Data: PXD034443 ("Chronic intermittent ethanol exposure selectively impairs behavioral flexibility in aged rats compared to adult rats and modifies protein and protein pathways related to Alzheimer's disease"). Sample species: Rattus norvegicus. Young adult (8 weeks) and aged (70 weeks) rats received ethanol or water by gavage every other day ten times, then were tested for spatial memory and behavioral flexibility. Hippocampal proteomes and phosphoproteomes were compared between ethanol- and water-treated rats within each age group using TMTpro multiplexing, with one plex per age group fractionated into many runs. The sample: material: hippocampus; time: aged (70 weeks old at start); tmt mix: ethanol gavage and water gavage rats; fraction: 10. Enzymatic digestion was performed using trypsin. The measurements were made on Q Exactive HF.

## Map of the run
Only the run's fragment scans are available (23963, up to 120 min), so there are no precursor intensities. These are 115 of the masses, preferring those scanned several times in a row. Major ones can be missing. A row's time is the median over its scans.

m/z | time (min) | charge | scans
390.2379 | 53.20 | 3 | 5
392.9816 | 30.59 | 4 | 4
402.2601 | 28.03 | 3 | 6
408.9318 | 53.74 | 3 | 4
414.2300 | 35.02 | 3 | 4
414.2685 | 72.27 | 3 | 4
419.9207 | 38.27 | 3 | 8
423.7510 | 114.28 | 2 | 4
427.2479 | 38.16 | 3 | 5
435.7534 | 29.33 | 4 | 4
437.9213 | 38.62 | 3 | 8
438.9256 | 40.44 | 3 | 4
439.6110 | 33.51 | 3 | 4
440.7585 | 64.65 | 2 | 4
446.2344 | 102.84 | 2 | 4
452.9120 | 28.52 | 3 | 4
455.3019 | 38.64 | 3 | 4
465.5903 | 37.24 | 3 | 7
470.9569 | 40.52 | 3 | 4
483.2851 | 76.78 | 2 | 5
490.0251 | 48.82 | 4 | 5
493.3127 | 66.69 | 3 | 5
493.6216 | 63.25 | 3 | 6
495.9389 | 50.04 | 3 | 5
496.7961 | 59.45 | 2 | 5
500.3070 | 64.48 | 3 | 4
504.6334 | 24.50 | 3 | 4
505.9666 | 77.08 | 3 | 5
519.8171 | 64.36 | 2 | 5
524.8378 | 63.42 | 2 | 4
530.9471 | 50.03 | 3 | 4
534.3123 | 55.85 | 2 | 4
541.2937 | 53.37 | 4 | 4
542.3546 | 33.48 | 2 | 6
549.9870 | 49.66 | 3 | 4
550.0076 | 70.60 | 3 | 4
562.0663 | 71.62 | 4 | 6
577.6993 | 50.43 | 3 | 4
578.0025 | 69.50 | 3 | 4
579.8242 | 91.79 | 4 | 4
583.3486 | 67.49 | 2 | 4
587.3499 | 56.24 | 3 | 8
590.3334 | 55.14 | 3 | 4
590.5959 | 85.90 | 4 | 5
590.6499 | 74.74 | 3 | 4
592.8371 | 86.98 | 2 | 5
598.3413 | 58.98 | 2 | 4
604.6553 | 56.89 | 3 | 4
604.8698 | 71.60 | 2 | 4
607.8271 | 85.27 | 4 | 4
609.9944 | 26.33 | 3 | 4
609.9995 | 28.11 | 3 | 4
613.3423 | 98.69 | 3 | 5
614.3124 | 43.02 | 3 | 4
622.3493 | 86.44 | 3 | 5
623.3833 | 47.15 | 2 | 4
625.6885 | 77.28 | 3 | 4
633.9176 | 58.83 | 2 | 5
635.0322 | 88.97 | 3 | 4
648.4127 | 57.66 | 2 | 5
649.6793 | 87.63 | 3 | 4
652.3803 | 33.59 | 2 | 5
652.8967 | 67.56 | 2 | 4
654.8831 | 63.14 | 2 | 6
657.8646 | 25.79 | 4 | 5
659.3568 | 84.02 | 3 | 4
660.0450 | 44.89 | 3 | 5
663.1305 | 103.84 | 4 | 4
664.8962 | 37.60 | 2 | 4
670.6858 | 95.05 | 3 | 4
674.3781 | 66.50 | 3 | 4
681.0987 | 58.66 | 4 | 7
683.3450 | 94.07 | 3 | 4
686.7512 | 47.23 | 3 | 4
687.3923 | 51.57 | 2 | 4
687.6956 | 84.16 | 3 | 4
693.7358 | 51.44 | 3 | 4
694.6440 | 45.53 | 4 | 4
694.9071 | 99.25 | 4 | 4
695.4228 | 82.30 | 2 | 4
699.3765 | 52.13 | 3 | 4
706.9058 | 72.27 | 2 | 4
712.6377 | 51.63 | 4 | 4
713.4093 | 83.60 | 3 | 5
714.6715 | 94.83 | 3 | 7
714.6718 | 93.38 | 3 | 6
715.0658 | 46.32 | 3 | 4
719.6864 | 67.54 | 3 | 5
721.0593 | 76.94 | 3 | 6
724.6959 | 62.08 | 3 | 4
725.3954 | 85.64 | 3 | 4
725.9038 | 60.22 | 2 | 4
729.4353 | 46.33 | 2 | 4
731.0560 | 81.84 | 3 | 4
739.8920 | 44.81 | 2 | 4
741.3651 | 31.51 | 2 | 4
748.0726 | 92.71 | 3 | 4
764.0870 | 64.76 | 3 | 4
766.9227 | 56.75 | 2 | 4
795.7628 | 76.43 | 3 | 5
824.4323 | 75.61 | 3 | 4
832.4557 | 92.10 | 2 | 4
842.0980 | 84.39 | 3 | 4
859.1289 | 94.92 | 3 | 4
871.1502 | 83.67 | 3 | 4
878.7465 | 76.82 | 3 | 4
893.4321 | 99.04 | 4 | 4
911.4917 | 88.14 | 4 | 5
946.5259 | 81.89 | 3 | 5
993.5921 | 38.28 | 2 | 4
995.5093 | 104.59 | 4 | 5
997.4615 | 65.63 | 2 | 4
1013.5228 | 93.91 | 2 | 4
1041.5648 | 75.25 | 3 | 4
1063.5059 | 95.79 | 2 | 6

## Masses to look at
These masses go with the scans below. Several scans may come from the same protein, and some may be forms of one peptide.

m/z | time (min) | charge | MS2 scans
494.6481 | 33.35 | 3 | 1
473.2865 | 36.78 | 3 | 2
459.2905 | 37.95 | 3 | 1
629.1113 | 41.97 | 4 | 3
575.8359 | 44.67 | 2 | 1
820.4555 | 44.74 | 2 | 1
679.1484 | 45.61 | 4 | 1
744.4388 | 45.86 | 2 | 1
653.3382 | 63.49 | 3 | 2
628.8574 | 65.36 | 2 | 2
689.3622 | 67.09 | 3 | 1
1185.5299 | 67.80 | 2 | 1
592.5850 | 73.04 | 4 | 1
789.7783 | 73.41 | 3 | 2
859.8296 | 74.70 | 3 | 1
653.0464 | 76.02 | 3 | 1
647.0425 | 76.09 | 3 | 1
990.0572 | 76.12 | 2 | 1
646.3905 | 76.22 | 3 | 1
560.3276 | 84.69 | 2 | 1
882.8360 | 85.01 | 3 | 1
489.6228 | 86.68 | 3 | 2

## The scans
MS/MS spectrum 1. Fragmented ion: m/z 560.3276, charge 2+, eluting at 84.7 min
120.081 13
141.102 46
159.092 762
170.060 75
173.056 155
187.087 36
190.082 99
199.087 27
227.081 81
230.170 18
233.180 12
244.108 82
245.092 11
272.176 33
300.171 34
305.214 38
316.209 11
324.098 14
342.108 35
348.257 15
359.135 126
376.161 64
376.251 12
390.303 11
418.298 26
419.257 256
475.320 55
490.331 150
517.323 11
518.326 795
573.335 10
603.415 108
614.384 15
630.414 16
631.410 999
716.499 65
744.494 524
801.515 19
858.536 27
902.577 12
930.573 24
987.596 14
Hits: {"[+304.2071]-NVIIWGN": "secure, 99%"}
Peak assignments: immonium W = 159.092, y2-NH3 = 173.056, y2 = 190.082, int. WG = 244.108, int. IW-CO = 272.176, int. IW = 300.171, whole tag = 305.214, y3-NH3 = 359.135, y3 = 376.161, b1 = 419.257, a2 = 490.331, b2 = 518.326, a3 = 603.415, b3-NH3 = 614.384, b3 = 631.410, a4 = 716.499, b4 = 744.494, a5 = 902.577, b5 = 930.573, b6 = 987.596

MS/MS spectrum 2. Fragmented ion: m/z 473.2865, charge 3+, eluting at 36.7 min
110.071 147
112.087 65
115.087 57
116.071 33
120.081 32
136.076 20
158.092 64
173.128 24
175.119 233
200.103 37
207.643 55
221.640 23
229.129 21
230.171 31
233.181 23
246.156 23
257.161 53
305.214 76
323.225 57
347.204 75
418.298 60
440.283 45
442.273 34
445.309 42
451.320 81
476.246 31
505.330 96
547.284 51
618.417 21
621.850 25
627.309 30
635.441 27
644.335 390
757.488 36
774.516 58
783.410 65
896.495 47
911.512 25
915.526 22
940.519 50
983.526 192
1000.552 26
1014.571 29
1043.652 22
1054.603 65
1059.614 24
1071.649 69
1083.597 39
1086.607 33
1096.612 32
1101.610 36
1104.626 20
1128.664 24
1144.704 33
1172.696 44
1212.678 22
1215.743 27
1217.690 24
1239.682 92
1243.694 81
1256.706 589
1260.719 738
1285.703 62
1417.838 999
Hits: {"[+304.2071]-LSLRPAETAR": "secure, 99%"}
Peak assignments: immonium R-NH3 = 112.087, y1-NH3 = 158.092, y1 = 175.119, y2-NH3 = 229.129, y2 = 246.156, whole tag = 305.214, y3 = 347.204, b1 = 418.298, y4 = 476.246, b2 = 505.330, y5 = 547.284, b3 = 618.417, y6-NH3 = 627.309, y6 = 644.335, b4-NH3 = 757.488, b4 = 774.516, y7-NH3 = 783.410, y8-NH3 = 896.495, y9-NH3 = 983.526, y9 = 1000.552, a7 = 1043.652, b7 = 1071.649, a8 = 1144.704, b8 = 1172.696, precursor = 1417.838

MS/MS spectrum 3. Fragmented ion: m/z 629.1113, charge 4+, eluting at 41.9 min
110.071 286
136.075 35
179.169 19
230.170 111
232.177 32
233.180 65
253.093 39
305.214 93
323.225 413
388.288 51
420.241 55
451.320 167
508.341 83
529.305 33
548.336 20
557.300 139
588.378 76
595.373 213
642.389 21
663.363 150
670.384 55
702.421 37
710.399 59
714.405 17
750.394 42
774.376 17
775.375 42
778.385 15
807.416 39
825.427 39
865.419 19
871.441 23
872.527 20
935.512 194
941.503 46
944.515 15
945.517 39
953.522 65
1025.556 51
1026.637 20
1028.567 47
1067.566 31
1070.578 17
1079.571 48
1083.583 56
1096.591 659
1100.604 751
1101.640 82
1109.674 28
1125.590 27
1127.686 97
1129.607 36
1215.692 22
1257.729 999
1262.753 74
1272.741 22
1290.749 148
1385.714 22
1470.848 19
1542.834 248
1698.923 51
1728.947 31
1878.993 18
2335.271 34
Hits: {"[+304.2071]-GNRPAILTYHDVGLNHK[+304.2071]": "secure, 99%"}
Peak assignments: immonium H = 110.071, immonium Y = 136.075, whole tag = 305.214, y1 = 451.320, y2 = 588.378, y3 = 702.421, b10++ = 714.405, y5 = 872.527, b7 = 1026.637, b8-H2O = 1109.674, b8 = 1127.686, a9 = 1262.753, b9-H2O = 1272.741, b9 = 1290.749, b11 = 1542.834, b13 = 1698.923

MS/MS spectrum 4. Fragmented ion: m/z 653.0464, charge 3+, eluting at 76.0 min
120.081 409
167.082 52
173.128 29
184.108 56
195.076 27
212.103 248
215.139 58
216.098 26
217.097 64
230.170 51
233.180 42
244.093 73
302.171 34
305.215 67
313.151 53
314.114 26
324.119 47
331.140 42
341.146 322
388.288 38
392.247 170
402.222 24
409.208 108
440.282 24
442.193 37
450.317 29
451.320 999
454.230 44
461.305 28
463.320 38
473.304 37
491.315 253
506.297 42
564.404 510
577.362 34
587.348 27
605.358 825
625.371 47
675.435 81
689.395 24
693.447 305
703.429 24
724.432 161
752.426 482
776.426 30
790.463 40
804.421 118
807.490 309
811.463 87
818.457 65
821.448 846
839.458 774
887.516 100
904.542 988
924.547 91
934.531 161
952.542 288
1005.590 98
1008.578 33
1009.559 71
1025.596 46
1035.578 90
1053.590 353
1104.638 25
Hits: {"[+304.2071]-SVNFSLTPNEIK[+304.2071]": "secure, 99%"}
Peak assignments: immonium F = 120.081, int. PN-CO = 184.108, int. PN = 212.103, int. LT = 215.139, int. NE-CO = 216.098, int. NE = 244.093, int. SLT = 302.171, whole tag = 305.215, int. TPN = 313.151, int. PNE = 341.146, b1 = 392.247, int. TPNE = 442.193, y1 = 451.320, int. PNEI = 454.230, a2 = 463.320, b2-H2O = 473.304, b2 = 491.315, y2 = 564.404, a3 = 577.362, b3-H2O = 587.348, b3 = 605.358, y3-H2O = 675.435, y3 = 693.447, a4 = 724.432, b4 = 752.426, y4-NH3 = 790.463, y4 = 807.490, a5 = 811.463, b5-H2O = 821.448, b5 = 839.458, y5-NH3 = 887.516, y5 = 904.542, a6 = 924.547, b6-H2O = 934.531, b6 = 952.542, y6 = 1005.590, a7 = 1025.596, b7-H2O = 1035.578, b7 = 1053.590

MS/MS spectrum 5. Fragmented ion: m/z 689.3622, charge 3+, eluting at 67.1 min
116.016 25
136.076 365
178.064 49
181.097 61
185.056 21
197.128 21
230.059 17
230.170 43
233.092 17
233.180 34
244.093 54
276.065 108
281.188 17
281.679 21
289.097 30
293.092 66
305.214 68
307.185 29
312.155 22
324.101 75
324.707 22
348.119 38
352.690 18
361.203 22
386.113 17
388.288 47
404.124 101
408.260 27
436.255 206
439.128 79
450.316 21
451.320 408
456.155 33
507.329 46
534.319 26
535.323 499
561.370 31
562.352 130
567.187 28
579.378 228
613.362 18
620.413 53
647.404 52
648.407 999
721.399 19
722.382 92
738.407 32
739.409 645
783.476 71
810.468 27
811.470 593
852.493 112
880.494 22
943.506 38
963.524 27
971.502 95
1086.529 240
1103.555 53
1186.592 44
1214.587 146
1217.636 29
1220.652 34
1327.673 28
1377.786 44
Hits: {"[+304.2071]-MVIYC[+57.0215]DQIC[+57.0215]QK[+304.2071]": "secure, 99%"}
Peak assignments: immonium Y = 136.076, int. DQ = 244.093, int. C[+57.0215]D = 276.065, y2-NH3++ = 281.679, int. C[+57.0215]Q = 289.097, whole tag = 305.214, int. YC[+57.0215] = 324.101, int. C[+57.0215]DQ = 404.124, a1 = 408.260, b1 = 436.255, int. YC[+57.0215]D = 439.128, y1 = 451.320, a2 = 507.329, b2 = 535.323, y2-H2O = 561.370, y2-NH3 = 562.352, int. YC[+57.0215]DQ = 567.187, y2 = 579.378, a3 = 620.413, b3 = 648.407, y3-H2O = 721.399, y3-NH3 = 722.382, y3 = 739.409, a4 = 783.476, b4 = 811.470, y4 = 852.493, a5 = 943.506, y5-NH3 = 963.524, b5 = 971.502, b6 = 1086.529, a7 = 1186.592, b7 = 1214.587, b8 = 1327.673

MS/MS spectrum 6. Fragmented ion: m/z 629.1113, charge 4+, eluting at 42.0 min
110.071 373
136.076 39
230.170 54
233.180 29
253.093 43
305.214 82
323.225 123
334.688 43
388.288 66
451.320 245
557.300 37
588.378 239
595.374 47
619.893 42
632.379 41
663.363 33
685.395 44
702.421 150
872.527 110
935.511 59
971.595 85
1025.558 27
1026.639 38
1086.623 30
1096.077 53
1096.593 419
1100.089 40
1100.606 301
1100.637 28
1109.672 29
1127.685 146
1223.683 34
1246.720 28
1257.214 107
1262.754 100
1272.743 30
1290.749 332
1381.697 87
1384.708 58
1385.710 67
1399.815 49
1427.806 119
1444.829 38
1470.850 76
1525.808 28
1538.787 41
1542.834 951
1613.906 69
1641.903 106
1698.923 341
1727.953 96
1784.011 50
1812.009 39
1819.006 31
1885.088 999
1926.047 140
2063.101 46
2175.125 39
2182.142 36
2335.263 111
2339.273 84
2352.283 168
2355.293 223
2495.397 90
The same precursor as scan 3 and at about the same time. The peaks in common include scan 3's b8, b9, b11, b13, y1, y2, y3 and y5.
Hits: {"[+304.2071]-GNRPAILTYHDVGLNHK[+304.2071]": "secure, 99%"}
Peak assignments: immonium H = 110.071, immonium Y = 136.076, int. HD = 253.093, whole tag = 305.214, y1 = 451.320, y2 = 588.378, b3 = 632.379, y3-NH3 = 685.395, y3 = 702.421, y5 = 872.527, y6 = 971.595, b7 = 1026.639, y7 = 1086.623, b8-H2O = 1109.672, b8 = 1127.685, y8 = 1223.683, precursor++ = 1257.214, a9 = 1262.754, b9-H2O = 1272.743, b9 = 1290.749, a10 = 1399.815, b10 = 1427.806, b11-NH3 = 1525.808, b11 = 1542.834, a12 = 1613.906, b12 = 1641.903, b13 = 1698.923, a14 = 1784.011, b14 = 1812.009, b15 = 1926.047, b16 = 2063.101

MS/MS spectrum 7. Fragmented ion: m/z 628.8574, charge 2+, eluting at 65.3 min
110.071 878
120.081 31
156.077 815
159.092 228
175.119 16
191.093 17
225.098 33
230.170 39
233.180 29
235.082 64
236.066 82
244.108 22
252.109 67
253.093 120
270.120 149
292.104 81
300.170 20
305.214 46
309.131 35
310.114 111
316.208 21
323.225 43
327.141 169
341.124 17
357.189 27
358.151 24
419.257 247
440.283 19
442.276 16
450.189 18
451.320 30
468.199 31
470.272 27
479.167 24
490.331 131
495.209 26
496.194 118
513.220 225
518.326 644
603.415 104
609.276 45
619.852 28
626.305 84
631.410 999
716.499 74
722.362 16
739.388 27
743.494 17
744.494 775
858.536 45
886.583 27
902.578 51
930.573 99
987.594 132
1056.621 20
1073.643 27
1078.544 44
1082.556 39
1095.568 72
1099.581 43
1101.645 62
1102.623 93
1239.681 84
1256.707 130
Relative to scan 1, this peptide measures about 137.06 Da heavier. Shared peaks include that scan's b1, b2, b3, b4, b5 and b6. Moved by the same mass: that scan's y2 to 327.141 (y3 here), y3 to 513.220 (y4 here).
Hits: {"[+304.2071]-NVIIWGNH": "secure, 99%"}
Peak assignments: immonium H = 110.071, y1 = 156.077, immonium W = 159.092, int. WG = 244.108, y2-H2O = 252.109, y2-NH3 = 253.093, y2 = 270.120, int. IW = 300.170, whole tag = 305.214, y3-H2O = 309.131, y3-NH3 = 310.114, y3 = 327.141, int. IWG = 357.189, int. WGN = 358.151, b1 = 419.257, a2 = 490.331, y4-H2O = 495.209, y4-NH3 = 496.194, y4 = 513.220, b2 = 518.326, a3 = 603.415, y5-NH3 = 609.276, precursor-H2O++ = 619.852, y5 = 626.305, b3 = 631.410, a4 = 716.499, y6-NH3 = 722.362, y6 = 739.388, b4 = 744.494, a5 = 902.578, b5 = 930.573, b6 = 987.594, a7 = 1073.643, b7 = 1101.645, precursor = 1256.707

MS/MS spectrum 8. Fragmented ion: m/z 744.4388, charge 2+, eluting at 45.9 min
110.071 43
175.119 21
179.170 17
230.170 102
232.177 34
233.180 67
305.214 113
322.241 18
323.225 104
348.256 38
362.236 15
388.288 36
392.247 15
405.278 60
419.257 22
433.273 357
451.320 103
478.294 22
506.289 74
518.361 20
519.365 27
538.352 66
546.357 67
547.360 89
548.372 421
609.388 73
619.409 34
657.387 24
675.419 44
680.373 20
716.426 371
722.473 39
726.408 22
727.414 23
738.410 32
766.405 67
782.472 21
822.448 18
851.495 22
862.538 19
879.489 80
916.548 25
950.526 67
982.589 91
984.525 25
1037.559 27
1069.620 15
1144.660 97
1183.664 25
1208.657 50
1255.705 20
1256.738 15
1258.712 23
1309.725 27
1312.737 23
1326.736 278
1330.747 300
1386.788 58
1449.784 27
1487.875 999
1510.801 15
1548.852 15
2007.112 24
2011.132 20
Hits: {"[+304.2071]-GGSPYLASK[+304.2071]": "probable, 90%"}
Peak assignments: whole tag = 305.214, b1 = 362.236, b2 = 419.257, y1 = 451.320, a3 = 478.294, b3 = 506.289, y2 = 538.352, y3 = 609.388, y4 = 722.473, a5 = 738.410, b5 = 766.405, a6 = 851.495, b6 = 879.489, b7 = 950.526, y6 = 982.589, b8 = 1037.559, y7 = 1069.620, precursor = 1487.875

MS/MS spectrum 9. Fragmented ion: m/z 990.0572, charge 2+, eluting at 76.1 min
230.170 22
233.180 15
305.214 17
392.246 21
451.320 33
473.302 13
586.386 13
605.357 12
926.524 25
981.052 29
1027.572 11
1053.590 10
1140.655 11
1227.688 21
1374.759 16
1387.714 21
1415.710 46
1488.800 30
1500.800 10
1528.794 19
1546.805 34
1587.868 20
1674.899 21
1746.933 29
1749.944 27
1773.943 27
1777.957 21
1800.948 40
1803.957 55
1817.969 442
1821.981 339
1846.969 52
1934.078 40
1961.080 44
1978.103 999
Hits: {"[+304.2071]-SVNFSLTPNEIK[+304.2071] + a sodium ion in place of a proton (+21.982 Da) (site open)": "uncertain, 40%"}
Peak assignments: whole tag = 305.214, b1 = 392.246, y1 = 451.320, b2-H2O = 473.302, b3 = 605.357, y5 = 926.524, precursor-H2O++ = 981.052, y6 = 1027.572, b7 = 1053.590, y7 = 1140.655, y8 = 1227.688, y9 = 1374.759, a10 = 1387.714, b10 = 1415.710, y10 = 1488.800, a11 = 1500.800, b11 = 1528.794, y11 = 1587.868

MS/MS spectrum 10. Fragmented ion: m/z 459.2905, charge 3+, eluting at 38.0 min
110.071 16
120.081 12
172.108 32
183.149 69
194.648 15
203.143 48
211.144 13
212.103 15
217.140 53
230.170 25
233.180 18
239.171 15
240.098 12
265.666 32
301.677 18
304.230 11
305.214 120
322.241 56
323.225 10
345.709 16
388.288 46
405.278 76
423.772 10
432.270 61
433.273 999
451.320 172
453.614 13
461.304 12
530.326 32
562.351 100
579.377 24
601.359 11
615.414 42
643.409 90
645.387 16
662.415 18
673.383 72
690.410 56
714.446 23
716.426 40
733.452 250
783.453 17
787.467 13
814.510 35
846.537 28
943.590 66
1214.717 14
Hits: {"[+304.2071]-QPLAT[-18.0106]QK[+304.2071]": "probable, 90%"}
Peak assignments: int. PL-CO = 183.149, int. PL = 211.144, int. T[-18.0106]Q = 212.103, whole tag = 305.214, a1 = 405.278, y5++ = 423.772, b1 = 433.273, y1 = 451.320, precursor-NH3+++ = 453.614, b2 = 530.326, y2-NH3 = 562.351, y2 = 579.377, a3 = 615.414, b3 = 643.409, y3-NH3 = 645.387, y3 = 662.415, b4 = 714.446, y4-NH3 = 716.426, y4 = 733.452, y5 = 846.537, y6 = 943.590

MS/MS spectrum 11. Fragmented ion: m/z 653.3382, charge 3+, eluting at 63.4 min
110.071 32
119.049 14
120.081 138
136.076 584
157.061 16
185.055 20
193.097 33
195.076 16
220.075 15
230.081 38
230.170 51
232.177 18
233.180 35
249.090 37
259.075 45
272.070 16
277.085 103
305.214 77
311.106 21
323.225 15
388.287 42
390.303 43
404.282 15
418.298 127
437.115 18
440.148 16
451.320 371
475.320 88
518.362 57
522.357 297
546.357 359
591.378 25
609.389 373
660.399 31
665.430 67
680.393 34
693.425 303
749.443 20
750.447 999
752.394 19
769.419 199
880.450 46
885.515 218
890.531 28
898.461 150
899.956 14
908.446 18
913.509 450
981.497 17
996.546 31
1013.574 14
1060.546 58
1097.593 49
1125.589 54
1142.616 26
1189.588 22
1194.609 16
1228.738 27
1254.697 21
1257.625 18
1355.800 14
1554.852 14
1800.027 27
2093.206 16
Hits: {"[+304.2071]-IGAFGYM[+15.9949]EC[+57.0215]SAK[+304.2071]": "secure, 99%"}
Peak assignments: immonium F = 120.081, immonium Y = 136.076, int. M[+15.9949]E-CO = 249.090, int. M[+15.9949]E-H2O = 259.075, int. M[+15.9949]E = 277.085, whole tag = 305.214, int. YM[+15.9949] = 311.106, a1 = 390.303, b1 = 418.298, int. M[+15.9949]EC[+57.0215] = 437.115, int. YM[+15.9949]E = 440.148, y1 = 451.320, b2 = 475.320, a3 = 518.362, y2 = 522.357, b3 = 546.357, y3-H2O = 591.378, y3 = 609.389, a4 = 665.430, b4 = 693.425, b5 = 750.447, y4-NH3 = 752.394, y4 = 769.419, y5-H2O = 880.450, a6 = 885.515, y5 = 898.461, b6 = 913.509, y6-CH4SO = 981.497, b7-CH4SO = 996.546, b7 = 1060.546, b8-CH4SO = 1125.589, b8 = 1189.588

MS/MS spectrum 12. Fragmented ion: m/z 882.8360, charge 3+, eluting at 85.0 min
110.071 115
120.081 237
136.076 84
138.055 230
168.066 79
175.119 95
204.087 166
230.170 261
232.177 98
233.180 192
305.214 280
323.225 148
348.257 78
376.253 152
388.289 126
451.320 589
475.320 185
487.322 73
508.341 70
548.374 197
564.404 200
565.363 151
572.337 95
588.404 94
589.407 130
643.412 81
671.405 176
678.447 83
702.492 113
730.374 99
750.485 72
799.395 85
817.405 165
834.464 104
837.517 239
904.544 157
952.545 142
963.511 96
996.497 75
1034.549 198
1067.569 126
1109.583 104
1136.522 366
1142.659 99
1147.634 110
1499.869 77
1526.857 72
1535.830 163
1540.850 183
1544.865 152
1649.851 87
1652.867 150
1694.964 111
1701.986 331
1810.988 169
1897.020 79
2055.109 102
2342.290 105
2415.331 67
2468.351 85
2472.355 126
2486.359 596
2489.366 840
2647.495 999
Hits: {"[+304.2071]-E[-18.0106]VGVYEALK[+304.2071]DDSWLK[+304.2071]": "probable, 85%"}
Peak assignments: immonium Y = 136.076, whole tag = 305.214, y1 = 451.320, a2 = 487.322, y2 = 564.404, b3 = 572.337, a4 = 643.412, b4 = 671.405, y3 = 750.485, b5 = 834.464, y4 = 837.517, y5 = 952.545, b6 = 963.511, b7 = 1034.549, y6 = 1067.569, b8 = 1147.634, y7 = 1499.869, b10 = 1694.964, b12 = 1897.020

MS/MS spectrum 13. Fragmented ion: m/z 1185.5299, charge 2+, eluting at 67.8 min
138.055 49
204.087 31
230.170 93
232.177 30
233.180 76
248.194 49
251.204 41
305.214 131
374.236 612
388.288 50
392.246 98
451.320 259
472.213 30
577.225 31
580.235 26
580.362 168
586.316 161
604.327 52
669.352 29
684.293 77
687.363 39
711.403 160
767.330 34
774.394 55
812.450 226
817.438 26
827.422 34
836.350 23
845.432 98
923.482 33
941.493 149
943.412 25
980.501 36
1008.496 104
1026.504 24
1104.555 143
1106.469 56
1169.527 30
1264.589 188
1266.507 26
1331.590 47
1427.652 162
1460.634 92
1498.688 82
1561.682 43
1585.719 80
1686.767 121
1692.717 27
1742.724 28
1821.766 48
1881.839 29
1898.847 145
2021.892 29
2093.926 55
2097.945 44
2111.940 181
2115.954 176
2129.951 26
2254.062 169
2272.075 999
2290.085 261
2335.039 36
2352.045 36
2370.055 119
Hits: {"[+304.2071]-S[+79.9663]PDTSAYC[+57.0215]YETMEK[+304.2071]": "secure, 99%"}
Peak assignments: whole tag = 305.214, y1 = 451.320, b1 = 472.213, y2 = 580.362, b3-H3PO4 = 586.316, b3 = 684.293, b4-H3PO4 = 687.363, y3 = 711.403, b4-H2O = 767.330, b5-H3PO4 = 774.394, y4 = 812.450, b6-H3PO4 = 845.432, y5-H2O = 923.482, y5 = 941.493, b6 = 943.412, b7-H3PO4 = 1008.496, y6 = 1104.555, b7 = 1106.469, y7 = 1264.589, b8 = 1266.507, b9-H3PO4 = 1331.590, y8 = 1427.652, b10-H3PO4 = 1460.634, y9 = 1498.688, b11-H3PO4 = 1561.682, y10 = 1585.719, y11 = 1686.767, b12-H3PO4 = 1692.717, b13-H3PO4 = 1821.766, y13 = 1898.847, precursor = 2370.055

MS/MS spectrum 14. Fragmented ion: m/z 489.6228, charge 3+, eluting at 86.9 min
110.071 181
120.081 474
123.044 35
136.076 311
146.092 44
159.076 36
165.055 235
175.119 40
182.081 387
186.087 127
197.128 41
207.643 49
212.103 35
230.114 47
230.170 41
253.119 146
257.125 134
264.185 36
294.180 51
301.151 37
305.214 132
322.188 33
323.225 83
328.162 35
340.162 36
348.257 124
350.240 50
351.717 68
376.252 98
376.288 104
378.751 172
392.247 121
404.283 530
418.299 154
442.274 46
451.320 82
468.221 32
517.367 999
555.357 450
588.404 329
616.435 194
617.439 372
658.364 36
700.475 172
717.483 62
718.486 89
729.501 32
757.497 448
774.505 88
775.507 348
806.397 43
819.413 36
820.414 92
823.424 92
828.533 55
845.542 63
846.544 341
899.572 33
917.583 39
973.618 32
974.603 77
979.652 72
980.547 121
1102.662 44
Hits: {"[+304.2071]-VLVTGAAGQIAY": "secure, 99%"}
Peak assignments: immonium Y = 136.076, y1 = 182.081, int. TGA-H2O = 212.103, int. TGA = 230.114, y2 = 253.119, int. AGQ = 257.125, int. TGAA = 301.151, whole tag = 305.214, int. AAGQ = 328.162, a1 = 376.288, b1 = 404.283, b2 = 517.367, b3 = 616.435, b4 = 717.483, b5 = 774.505, b6 = 845.542

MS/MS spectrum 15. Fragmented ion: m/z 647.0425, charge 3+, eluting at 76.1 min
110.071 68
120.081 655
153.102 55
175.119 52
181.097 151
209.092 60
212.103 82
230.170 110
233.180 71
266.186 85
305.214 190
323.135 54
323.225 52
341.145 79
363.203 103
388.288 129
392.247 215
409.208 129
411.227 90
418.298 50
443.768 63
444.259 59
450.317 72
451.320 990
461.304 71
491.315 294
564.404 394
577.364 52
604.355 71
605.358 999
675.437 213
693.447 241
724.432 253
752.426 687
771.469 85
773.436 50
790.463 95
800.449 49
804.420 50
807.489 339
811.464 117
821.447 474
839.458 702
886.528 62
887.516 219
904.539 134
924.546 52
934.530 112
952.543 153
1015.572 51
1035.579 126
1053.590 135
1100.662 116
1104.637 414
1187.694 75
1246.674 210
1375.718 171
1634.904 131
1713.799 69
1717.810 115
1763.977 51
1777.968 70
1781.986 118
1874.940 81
Against scan 4, this peptide measures about 18.01 Da lighter. The peaks in common include scan 4's b4, b5, b6, y1, y2, y3, y4 and y5. Shifted by that mass: that scan's b7 to 1035.579.
Hits: {"[+304.2071]-SVNFSLT[-18.0106]PNEIK[+304.2071]": "probable, 85%"}
Peak assignments: immonium F = 120.081, int. T[-18.0106]P-CO = 153.102, int. T[-18.0106]P = 181.097, int. PN = 212.103, whole tag = 305.214, int. PNE-H2O = 323.135, int. PNE = 341.145, b1 = 392.247, y5-H2O++ = 443.768, y5-NH3++ = 444.259, y1 = 451.320, b2 = 491.315, y2 = 564.404, a3 = 577.364, b3 = 605.358, y3-H2O = 675.437, y3 = 693.447, a4 = 724.432, b4 = 752.426, y4-NH3 = 790.463, y4 = 807.489, a5 = 811.464, b5-H2O = 821.447, b5 = 839.458, y5-H2O = 886.528, y5-NH3 = 887.516, y5 = 904.539, a6 = 924.546, b6-H2O = 934.530, b6 = 952.543, b7 = 1035.579, y7 = 1100.662, y8 = 1187.694, b9 = 1246.674, b10 = 1375.718

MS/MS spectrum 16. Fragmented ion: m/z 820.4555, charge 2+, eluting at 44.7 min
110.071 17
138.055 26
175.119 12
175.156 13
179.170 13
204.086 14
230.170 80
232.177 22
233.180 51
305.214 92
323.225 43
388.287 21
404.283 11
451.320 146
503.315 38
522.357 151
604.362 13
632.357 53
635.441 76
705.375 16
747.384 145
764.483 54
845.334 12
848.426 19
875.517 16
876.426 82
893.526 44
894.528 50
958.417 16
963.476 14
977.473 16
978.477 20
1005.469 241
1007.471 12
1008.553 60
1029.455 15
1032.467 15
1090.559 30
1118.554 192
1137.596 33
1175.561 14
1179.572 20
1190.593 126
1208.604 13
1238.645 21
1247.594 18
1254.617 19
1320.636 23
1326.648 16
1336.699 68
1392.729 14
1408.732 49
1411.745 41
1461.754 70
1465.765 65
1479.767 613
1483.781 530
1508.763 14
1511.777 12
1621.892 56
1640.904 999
Hits: {"[+304.2071]-PTEDEEIAK[+304.2071]": "secure, 99%"}
Peak assignments: whole tag = 305.214, y1 = 451.320, b2 = 503.315, y2 = 522.357, a3 = 604.362, b3 = 632.357, y3 = 635.441, b4 = 747.384, y4 = 764.483, a5 = 848.426, y5-H2O = 875.517, b5 = 876.426, y5 = 893.526, y5 M+1 = 894.528, a6 = 977.473, b6 = 1005.469, y6 = 1008.553, a7 = 1090.559, b7 = 1118.554, y7 = 1137.596, y8 = 1238.645

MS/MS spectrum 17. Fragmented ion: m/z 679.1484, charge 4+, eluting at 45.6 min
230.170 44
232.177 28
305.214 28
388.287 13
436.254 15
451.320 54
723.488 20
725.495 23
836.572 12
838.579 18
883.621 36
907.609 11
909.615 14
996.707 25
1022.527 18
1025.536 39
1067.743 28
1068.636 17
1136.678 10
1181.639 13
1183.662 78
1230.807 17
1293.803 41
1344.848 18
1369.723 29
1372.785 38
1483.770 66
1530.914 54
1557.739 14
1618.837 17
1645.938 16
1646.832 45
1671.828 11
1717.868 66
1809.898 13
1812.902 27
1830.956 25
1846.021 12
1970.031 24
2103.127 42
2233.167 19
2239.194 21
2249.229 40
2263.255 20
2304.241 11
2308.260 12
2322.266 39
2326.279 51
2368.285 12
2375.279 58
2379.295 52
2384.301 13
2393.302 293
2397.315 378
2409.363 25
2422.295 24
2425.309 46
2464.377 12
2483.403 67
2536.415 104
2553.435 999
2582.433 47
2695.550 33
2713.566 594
Hits: {"[+304.2071]-MK[+304.2071]AEDGENYAIK[+304.2071]K[+304.2071]": "secure, 99%"}
Peak assignments: whole tag = 305.214, b1 = 436.254, y1 = 451.320, y2 = 883.621, y3 = 996.707, y4 = 1067.743, b4 = 1068.636, b5 = 1183.662, y5 = 1230.807, y6 = 1344.848, b7 = 1369.723, b8 = 1483.770, y8 = 1530.914, a9 = 1618.837, y9 = 1645.938, b9 = 1646.832, b10 = 1717.868, b11 = 1830.956, y11 = 1846.021, b12 = 2263.255, precursor = 2713.566

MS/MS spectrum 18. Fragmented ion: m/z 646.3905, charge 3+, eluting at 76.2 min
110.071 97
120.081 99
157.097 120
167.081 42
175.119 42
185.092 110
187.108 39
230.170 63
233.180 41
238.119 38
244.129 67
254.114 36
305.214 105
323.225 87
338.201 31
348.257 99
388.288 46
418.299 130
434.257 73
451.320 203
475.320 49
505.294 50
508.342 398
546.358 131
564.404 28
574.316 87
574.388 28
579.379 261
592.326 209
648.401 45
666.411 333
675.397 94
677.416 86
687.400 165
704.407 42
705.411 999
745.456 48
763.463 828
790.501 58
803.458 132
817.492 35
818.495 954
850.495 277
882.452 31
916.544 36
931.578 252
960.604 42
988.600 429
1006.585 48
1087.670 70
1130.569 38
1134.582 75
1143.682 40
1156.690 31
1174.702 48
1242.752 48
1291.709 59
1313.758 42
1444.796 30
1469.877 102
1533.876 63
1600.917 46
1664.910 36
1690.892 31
Hits: {"[+304.2071]-EASLILGVSPSAGK[+304.2071]": "secure, 99%"}
Peak assignments: int. GV = 157.097, int. SP-H2O = 167.081, int. SP = 185.092, int. VS = 187.108, int. GVS = 244.129, whole tag = 305.214, b1 = 434.257, y1 = 451.320, b2 = 505.294, y2 = 508.342, b3-H2O = 574.316, y3 = 579.379, b3 = 592.326, y4-H2O = 648.401, y4 = 666.411, a4 = 677.416, b4-H2O = 687.400, b4 = 705.411, y5-H2O = 745.456, y5 = 763.463, a5 = 790.501, b5 = 818.495, y6 = 850.495, b6 = 931.578, a7 = 960.604, b7 = 988.600, y8 = 1006.585, b8 = 1087.670, b9-H2O = 1156.690, b9 = 1174.702

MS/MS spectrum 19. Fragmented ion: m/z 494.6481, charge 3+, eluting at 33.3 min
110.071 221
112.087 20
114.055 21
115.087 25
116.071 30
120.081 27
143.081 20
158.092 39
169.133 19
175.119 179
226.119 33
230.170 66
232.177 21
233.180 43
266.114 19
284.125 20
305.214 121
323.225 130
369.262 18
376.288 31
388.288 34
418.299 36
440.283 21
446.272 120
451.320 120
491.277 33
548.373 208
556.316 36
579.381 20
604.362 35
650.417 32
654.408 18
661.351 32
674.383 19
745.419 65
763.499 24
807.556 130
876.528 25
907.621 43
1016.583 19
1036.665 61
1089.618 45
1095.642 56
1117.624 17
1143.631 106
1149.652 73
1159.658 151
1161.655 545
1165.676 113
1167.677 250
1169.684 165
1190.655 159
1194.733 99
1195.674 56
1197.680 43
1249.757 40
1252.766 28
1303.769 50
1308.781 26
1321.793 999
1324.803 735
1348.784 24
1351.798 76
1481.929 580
Hits: {"[+304.2071]-K[+304.2071]AVETGLR": "probable, 90%"}
Peak assignments: immonium R-NH3 = 112.087, y1-NH3 = 158.092, y1 = 175.119, whole tag = 305.214, b1++ = 369.262, y4 = 446.272, b7++ = 654.408, y6 = 674.383, y7 = 745.419, b3 = 907.621, b4 = 1036.665, b6 = 1194.733, precursor = 1481.929

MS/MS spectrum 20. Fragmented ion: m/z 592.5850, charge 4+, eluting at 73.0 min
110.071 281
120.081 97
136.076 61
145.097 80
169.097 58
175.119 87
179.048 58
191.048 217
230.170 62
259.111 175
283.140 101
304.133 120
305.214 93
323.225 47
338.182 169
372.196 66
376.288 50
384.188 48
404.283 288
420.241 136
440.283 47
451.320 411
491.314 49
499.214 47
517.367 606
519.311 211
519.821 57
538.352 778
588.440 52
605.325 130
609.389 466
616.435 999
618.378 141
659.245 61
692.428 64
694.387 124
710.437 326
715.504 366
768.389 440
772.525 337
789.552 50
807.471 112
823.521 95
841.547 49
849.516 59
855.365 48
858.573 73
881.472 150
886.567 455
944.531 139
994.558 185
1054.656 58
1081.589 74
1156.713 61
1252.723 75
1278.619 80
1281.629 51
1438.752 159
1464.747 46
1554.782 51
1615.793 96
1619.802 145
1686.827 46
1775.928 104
Hits: {"[+304.2071]-VIVVGNPAN[+0.9840]TNC[+57.0215]LTASK[+304.2071]": "uncertain, 60%", "[+304.2071]-VIVVGNPANTN[+0.9840]C[+57.0215]LTASK[+304.2071]": "outside chance, 35%"}
These differ only in where the modification sits.
Peak assignments for the first candidate: int. PA = 169.097, int. NPA = 283.140, whole tag = 305.214, a1 = 376.288, b1 = 404.283, y1 = 451.320, int. PAN[+0.9840]TN = 499.214, b2 = 517.367, y2 = 538.352, a3 = 588.440, y3 = 609.389, b3 = 616.435, int. PAN[+0.9840]TNC[+57.0215] = 659.245, y4-H2O = 692.428, y4 = 710.437, b4 = 715.504, b5 = 772.525, y5 = 823.521, a6 = 858.573, b6 = 886.567, b8 = 1054.656, b10-H2O = 1252.723

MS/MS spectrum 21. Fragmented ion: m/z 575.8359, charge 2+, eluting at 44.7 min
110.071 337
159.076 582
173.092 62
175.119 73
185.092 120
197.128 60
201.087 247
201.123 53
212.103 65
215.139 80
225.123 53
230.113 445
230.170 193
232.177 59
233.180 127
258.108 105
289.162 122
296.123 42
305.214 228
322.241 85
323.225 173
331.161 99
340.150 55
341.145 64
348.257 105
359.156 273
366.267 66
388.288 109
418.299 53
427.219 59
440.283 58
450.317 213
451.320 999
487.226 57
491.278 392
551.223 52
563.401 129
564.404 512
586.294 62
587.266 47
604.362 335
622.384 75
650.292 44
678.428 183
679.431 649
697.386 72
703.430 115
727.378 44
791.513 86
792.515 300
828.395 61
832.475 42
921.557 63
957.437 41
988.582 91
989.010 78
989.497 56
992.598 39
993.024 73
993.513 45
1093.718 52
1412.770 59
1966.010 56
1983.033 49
Hits: {"TGAELDIK[+304.2071]": "secure, 99%"}
Peak assignments: b2 = 159.076, int. AE-CO = 173.092, int. AE = 201.087, b3-H2O = 212.103, b3 = 230.113, int. GAE = 258.108, whole tag = 305.214, a4 = 331.161, b4-H2O = 341.145, b4 = 359.156, y1 = 451.320, y2 = 564.404, b6 = 587.266, y3 = 679.431, y4 = 792.515, y5 = 921.557, y6 = 992.598

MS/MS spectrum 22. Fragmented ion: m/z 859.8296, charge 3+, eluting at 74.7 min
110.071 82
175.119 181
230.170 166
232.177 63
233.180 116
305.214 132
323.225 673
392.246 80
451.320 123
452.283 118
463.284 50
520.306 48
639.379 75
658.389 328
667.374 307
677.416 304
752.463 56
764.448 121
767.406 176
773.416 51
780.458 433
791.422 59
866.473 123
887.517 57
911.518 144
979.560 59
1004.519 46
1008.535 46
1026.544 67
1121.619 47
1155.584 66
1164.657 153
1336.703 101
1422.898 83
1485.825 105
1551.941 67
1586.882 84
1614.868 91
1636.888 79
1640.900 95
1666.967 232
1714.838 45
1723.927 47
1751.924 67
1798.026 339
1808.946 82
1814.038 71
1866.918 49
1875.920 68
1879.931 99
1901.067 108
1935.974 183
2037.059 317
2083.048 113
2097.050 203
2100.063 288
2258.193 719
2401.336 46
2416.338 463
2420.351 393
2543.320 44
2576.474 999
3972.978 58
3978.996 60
Hits: {"[+304.2071]-SAGFIPIK[+304.2071]EDFSPEK[+304.2071]": "secure, 99%"}
Peak assignments: whole tag = 305.214, b1 = 392.246, y1 = 451.320, b2 = 463.284, b3 = 520.306, a4 = 639.379, b4 = 667.374, y3 = 677.416, a5 = 752.463, y4 = 764.448, b5 = 780.458, int. PIK[+304.2071]ED = 887.517, y5 = 911.518, y6-H2O = 1008.535, y6 = 1026.544, y7 = 1155.584, b8 = 1422.898, b9 = 1551.941, b10 = 1666.967, y10 = 1798.026, b11 = 1814.038, b12 = 1901.067

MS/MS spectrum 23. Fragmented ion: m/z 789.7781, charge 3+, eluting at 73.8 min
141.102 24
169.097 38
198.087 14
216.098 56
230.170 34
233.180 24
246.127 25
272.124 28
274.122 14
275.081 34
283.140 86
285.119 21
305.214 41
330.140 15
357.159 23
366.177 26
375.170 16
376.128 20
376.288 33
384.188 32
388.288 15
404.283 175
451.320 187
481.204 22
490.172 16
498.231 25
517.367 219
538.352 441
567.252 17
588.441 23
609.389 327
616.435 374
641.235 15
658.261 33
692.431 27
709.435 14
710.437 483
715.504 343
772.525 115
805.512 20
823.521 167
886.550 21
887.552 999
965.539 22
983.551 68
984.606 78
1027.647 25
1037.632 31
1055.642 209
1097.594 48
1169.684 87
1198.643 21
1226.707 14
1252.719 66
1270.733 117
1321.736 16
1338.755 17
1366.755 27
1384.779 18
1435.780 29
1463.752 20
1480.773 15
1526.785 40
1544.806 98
Hits: {"[+304.2071]-VIVVGN[+0.9840]PANTNC[+57.0215]LTASK[+304.2071]": "secure, 99%"}
Peak assignments: int. PA-CO = 141.102, int. PA = 169.097, int. NT-H2O = 198.087, int. NT = 216.098, int. C[+57.0215]L-CO = 246.127, int. VGN[+0.9840] = 272.124, int. C[+57.0215]L = 274.122, int. NC[+57.0215] = 275.081, int. PAN = 283.140, whole tag = 305.214, int. NTN = 330.140, int. C[+57.0215]LT-H2O = 357.159, int. C[+57.0215]LT = 375.170, int. TNC[+57.0215] = 376.128, a1 = 376.288, int. PANT = 384.188, b1 = 404.283, y1 = 451.320, int. NTNC[+57.0215] = 490.172, int. PANTN = 498.231, b2 = 517.367, y2 = 538.352, a3 = 588.441, y3 = 609.389, b3 = 616.435, int. PANTNC[+57.0215] = 658.261, y4-H2O = 692.431, y4 = 710.437, b4 = 715.504, b5 = 772.525, y5-H2O = 805.512, y5 = 823.521, b6 = 887.552, y6-H2O = 965.539, y6 = 983.551, b7 = 984.606, a8 = 1027.647, b8-H2O = 1037.632, b8 = 1055.642, y7 = 1097.594, b9 = 1169.684, y8 = 1198.643, b10-H2O = 1252.719, b10 = 1270.733, b11-H2O = 1366.755, b11 = 1384.779, y11-NH3 = 1463.752, y11 = 1480.773, b12-H2O = 1526.785, b12 = 1544.806

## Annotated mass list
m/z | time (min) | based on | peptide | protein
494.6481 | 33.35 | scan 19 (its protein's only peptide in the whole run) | [+304.2071]-K[+304.2071]AVETGLR | Ireb2 (rests on one peptide)
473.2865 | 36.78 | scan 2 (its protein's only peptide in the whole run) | [+304.2071]-LSLRPAETAR | Mief1 (rests on one peptide)
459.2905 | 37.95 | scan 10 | [+304.2071]-QPLAT[-18.0106]QK[+304.2071] | Map1b
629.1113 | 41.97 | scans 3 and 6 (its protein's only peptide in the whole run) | [+304.2071]-GNRPAILTYHDVGLNHK[+304.2071] | Ndrg4 (rests on one peptide)
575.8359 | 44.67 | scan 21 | TGAELDIK[+304.2071] | Map1b
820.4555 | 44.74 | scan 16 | [+304.2071]-PTEDEEIAK[+304.2071] | Map1b
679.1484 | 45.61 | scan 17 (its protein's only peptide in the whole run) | [+304.2071]-MK[+304.2071]AEDGENYAIK[+304.2071]K[+304.2071] | Tbca (rests on one peptide)
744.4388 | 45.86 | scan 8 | [+304.2071]-GGSPYLASK[+304.2071] | Dnajc15
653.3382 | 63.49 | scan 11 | [+304.2071]-IGAFGYM[+15.9949]EC[+57.0215]SAK[+304.2071] | Rhoa
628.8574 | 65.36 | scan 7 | [+304.2071]-NVIIWGNH | Mdh1
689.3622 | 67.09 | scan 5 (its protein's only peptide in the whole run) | [+304.2071]-MVIYC[+57.0215]DQIC[+57.0215]QK[+304.2071] | Ankmy2 (rests on one peptide)
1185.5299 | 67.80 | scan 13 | [+304.2071]-S[+79.9663]PDTSAYC[+57.0215]YETMEK[+304.2071] | Map1b
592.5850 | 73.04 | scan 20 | [+304.2071]-VIVVGNPAN[+0.9840]TNC[+57.0215]LTASK[+304.2071] (site uncertain) | Mdh1
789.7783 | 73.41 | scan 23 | [+304.2071]-VIVVGN[+0.9840]PANTNC[+57.0215]LTASK[+304.2071] | Mdh1
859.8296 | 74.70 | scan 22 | [+304.2071]-SAGFIPIK[+304.2071]EDFSPEK[+304.2071] | Map1b
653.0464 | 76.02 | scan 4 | [+304.2071]-SVNFSLTPNEIK[+304.2071] | Map1b
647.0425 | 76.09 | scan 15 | [+304.2071]-SVNFSLT[-18.0106]PNEIK[+304.2071] | Map1b
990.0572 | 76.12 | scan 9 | [+304.2071]-SVNFSLTPNEIK[+304.2071] with a sodium ion in place of a proton (+21.982 Da) (unlocalised) (only a guess) | Map1b, if the peptide is right
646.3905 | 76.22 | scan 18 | [+304.2071]-EASLILGVSPSAGK[+304.2071] | Dnajc15
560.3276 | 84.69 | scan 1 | [+304.2071]-NVIIWGN | Mdh1
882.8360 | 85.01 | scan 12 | [+304.2071]-E[-18.0106]VGVYEALK[+304.2071]DDSWLK[+304.2071] | Mdh1
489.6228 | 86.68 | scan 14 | [+304.2071]-VLVTGAAGQIAY | Mdh1

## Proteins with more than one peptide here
- Scans 1, 7, 12, 14, 20 and 23: 5 peptides of Malate dehydrogenase, cytoplasmic (Mdh1, O88989). These scans cover residues 7-18, 126-142, 180-187 and 206-220 of its 334 residues.
- Scans 4, 10, 13, 15, 16, 21 and 22: 6 peptides of Microtubule-associated protein 1B (Map1b, P15205). These scans cover residues 513-519, 964-972, 1229-1236, 1268-1279, 1454-1468 and 2027-2040 of its 2461 residues. Scan 9 may belong here too.
- Scans 8 and 18: 2 peptides of DnaJ heat shock protein family (Hsp40) member C15 (Dnajc15, A0A8I6ASF9). These scans cover residues 101-114 and 133-141 of its 156 residues.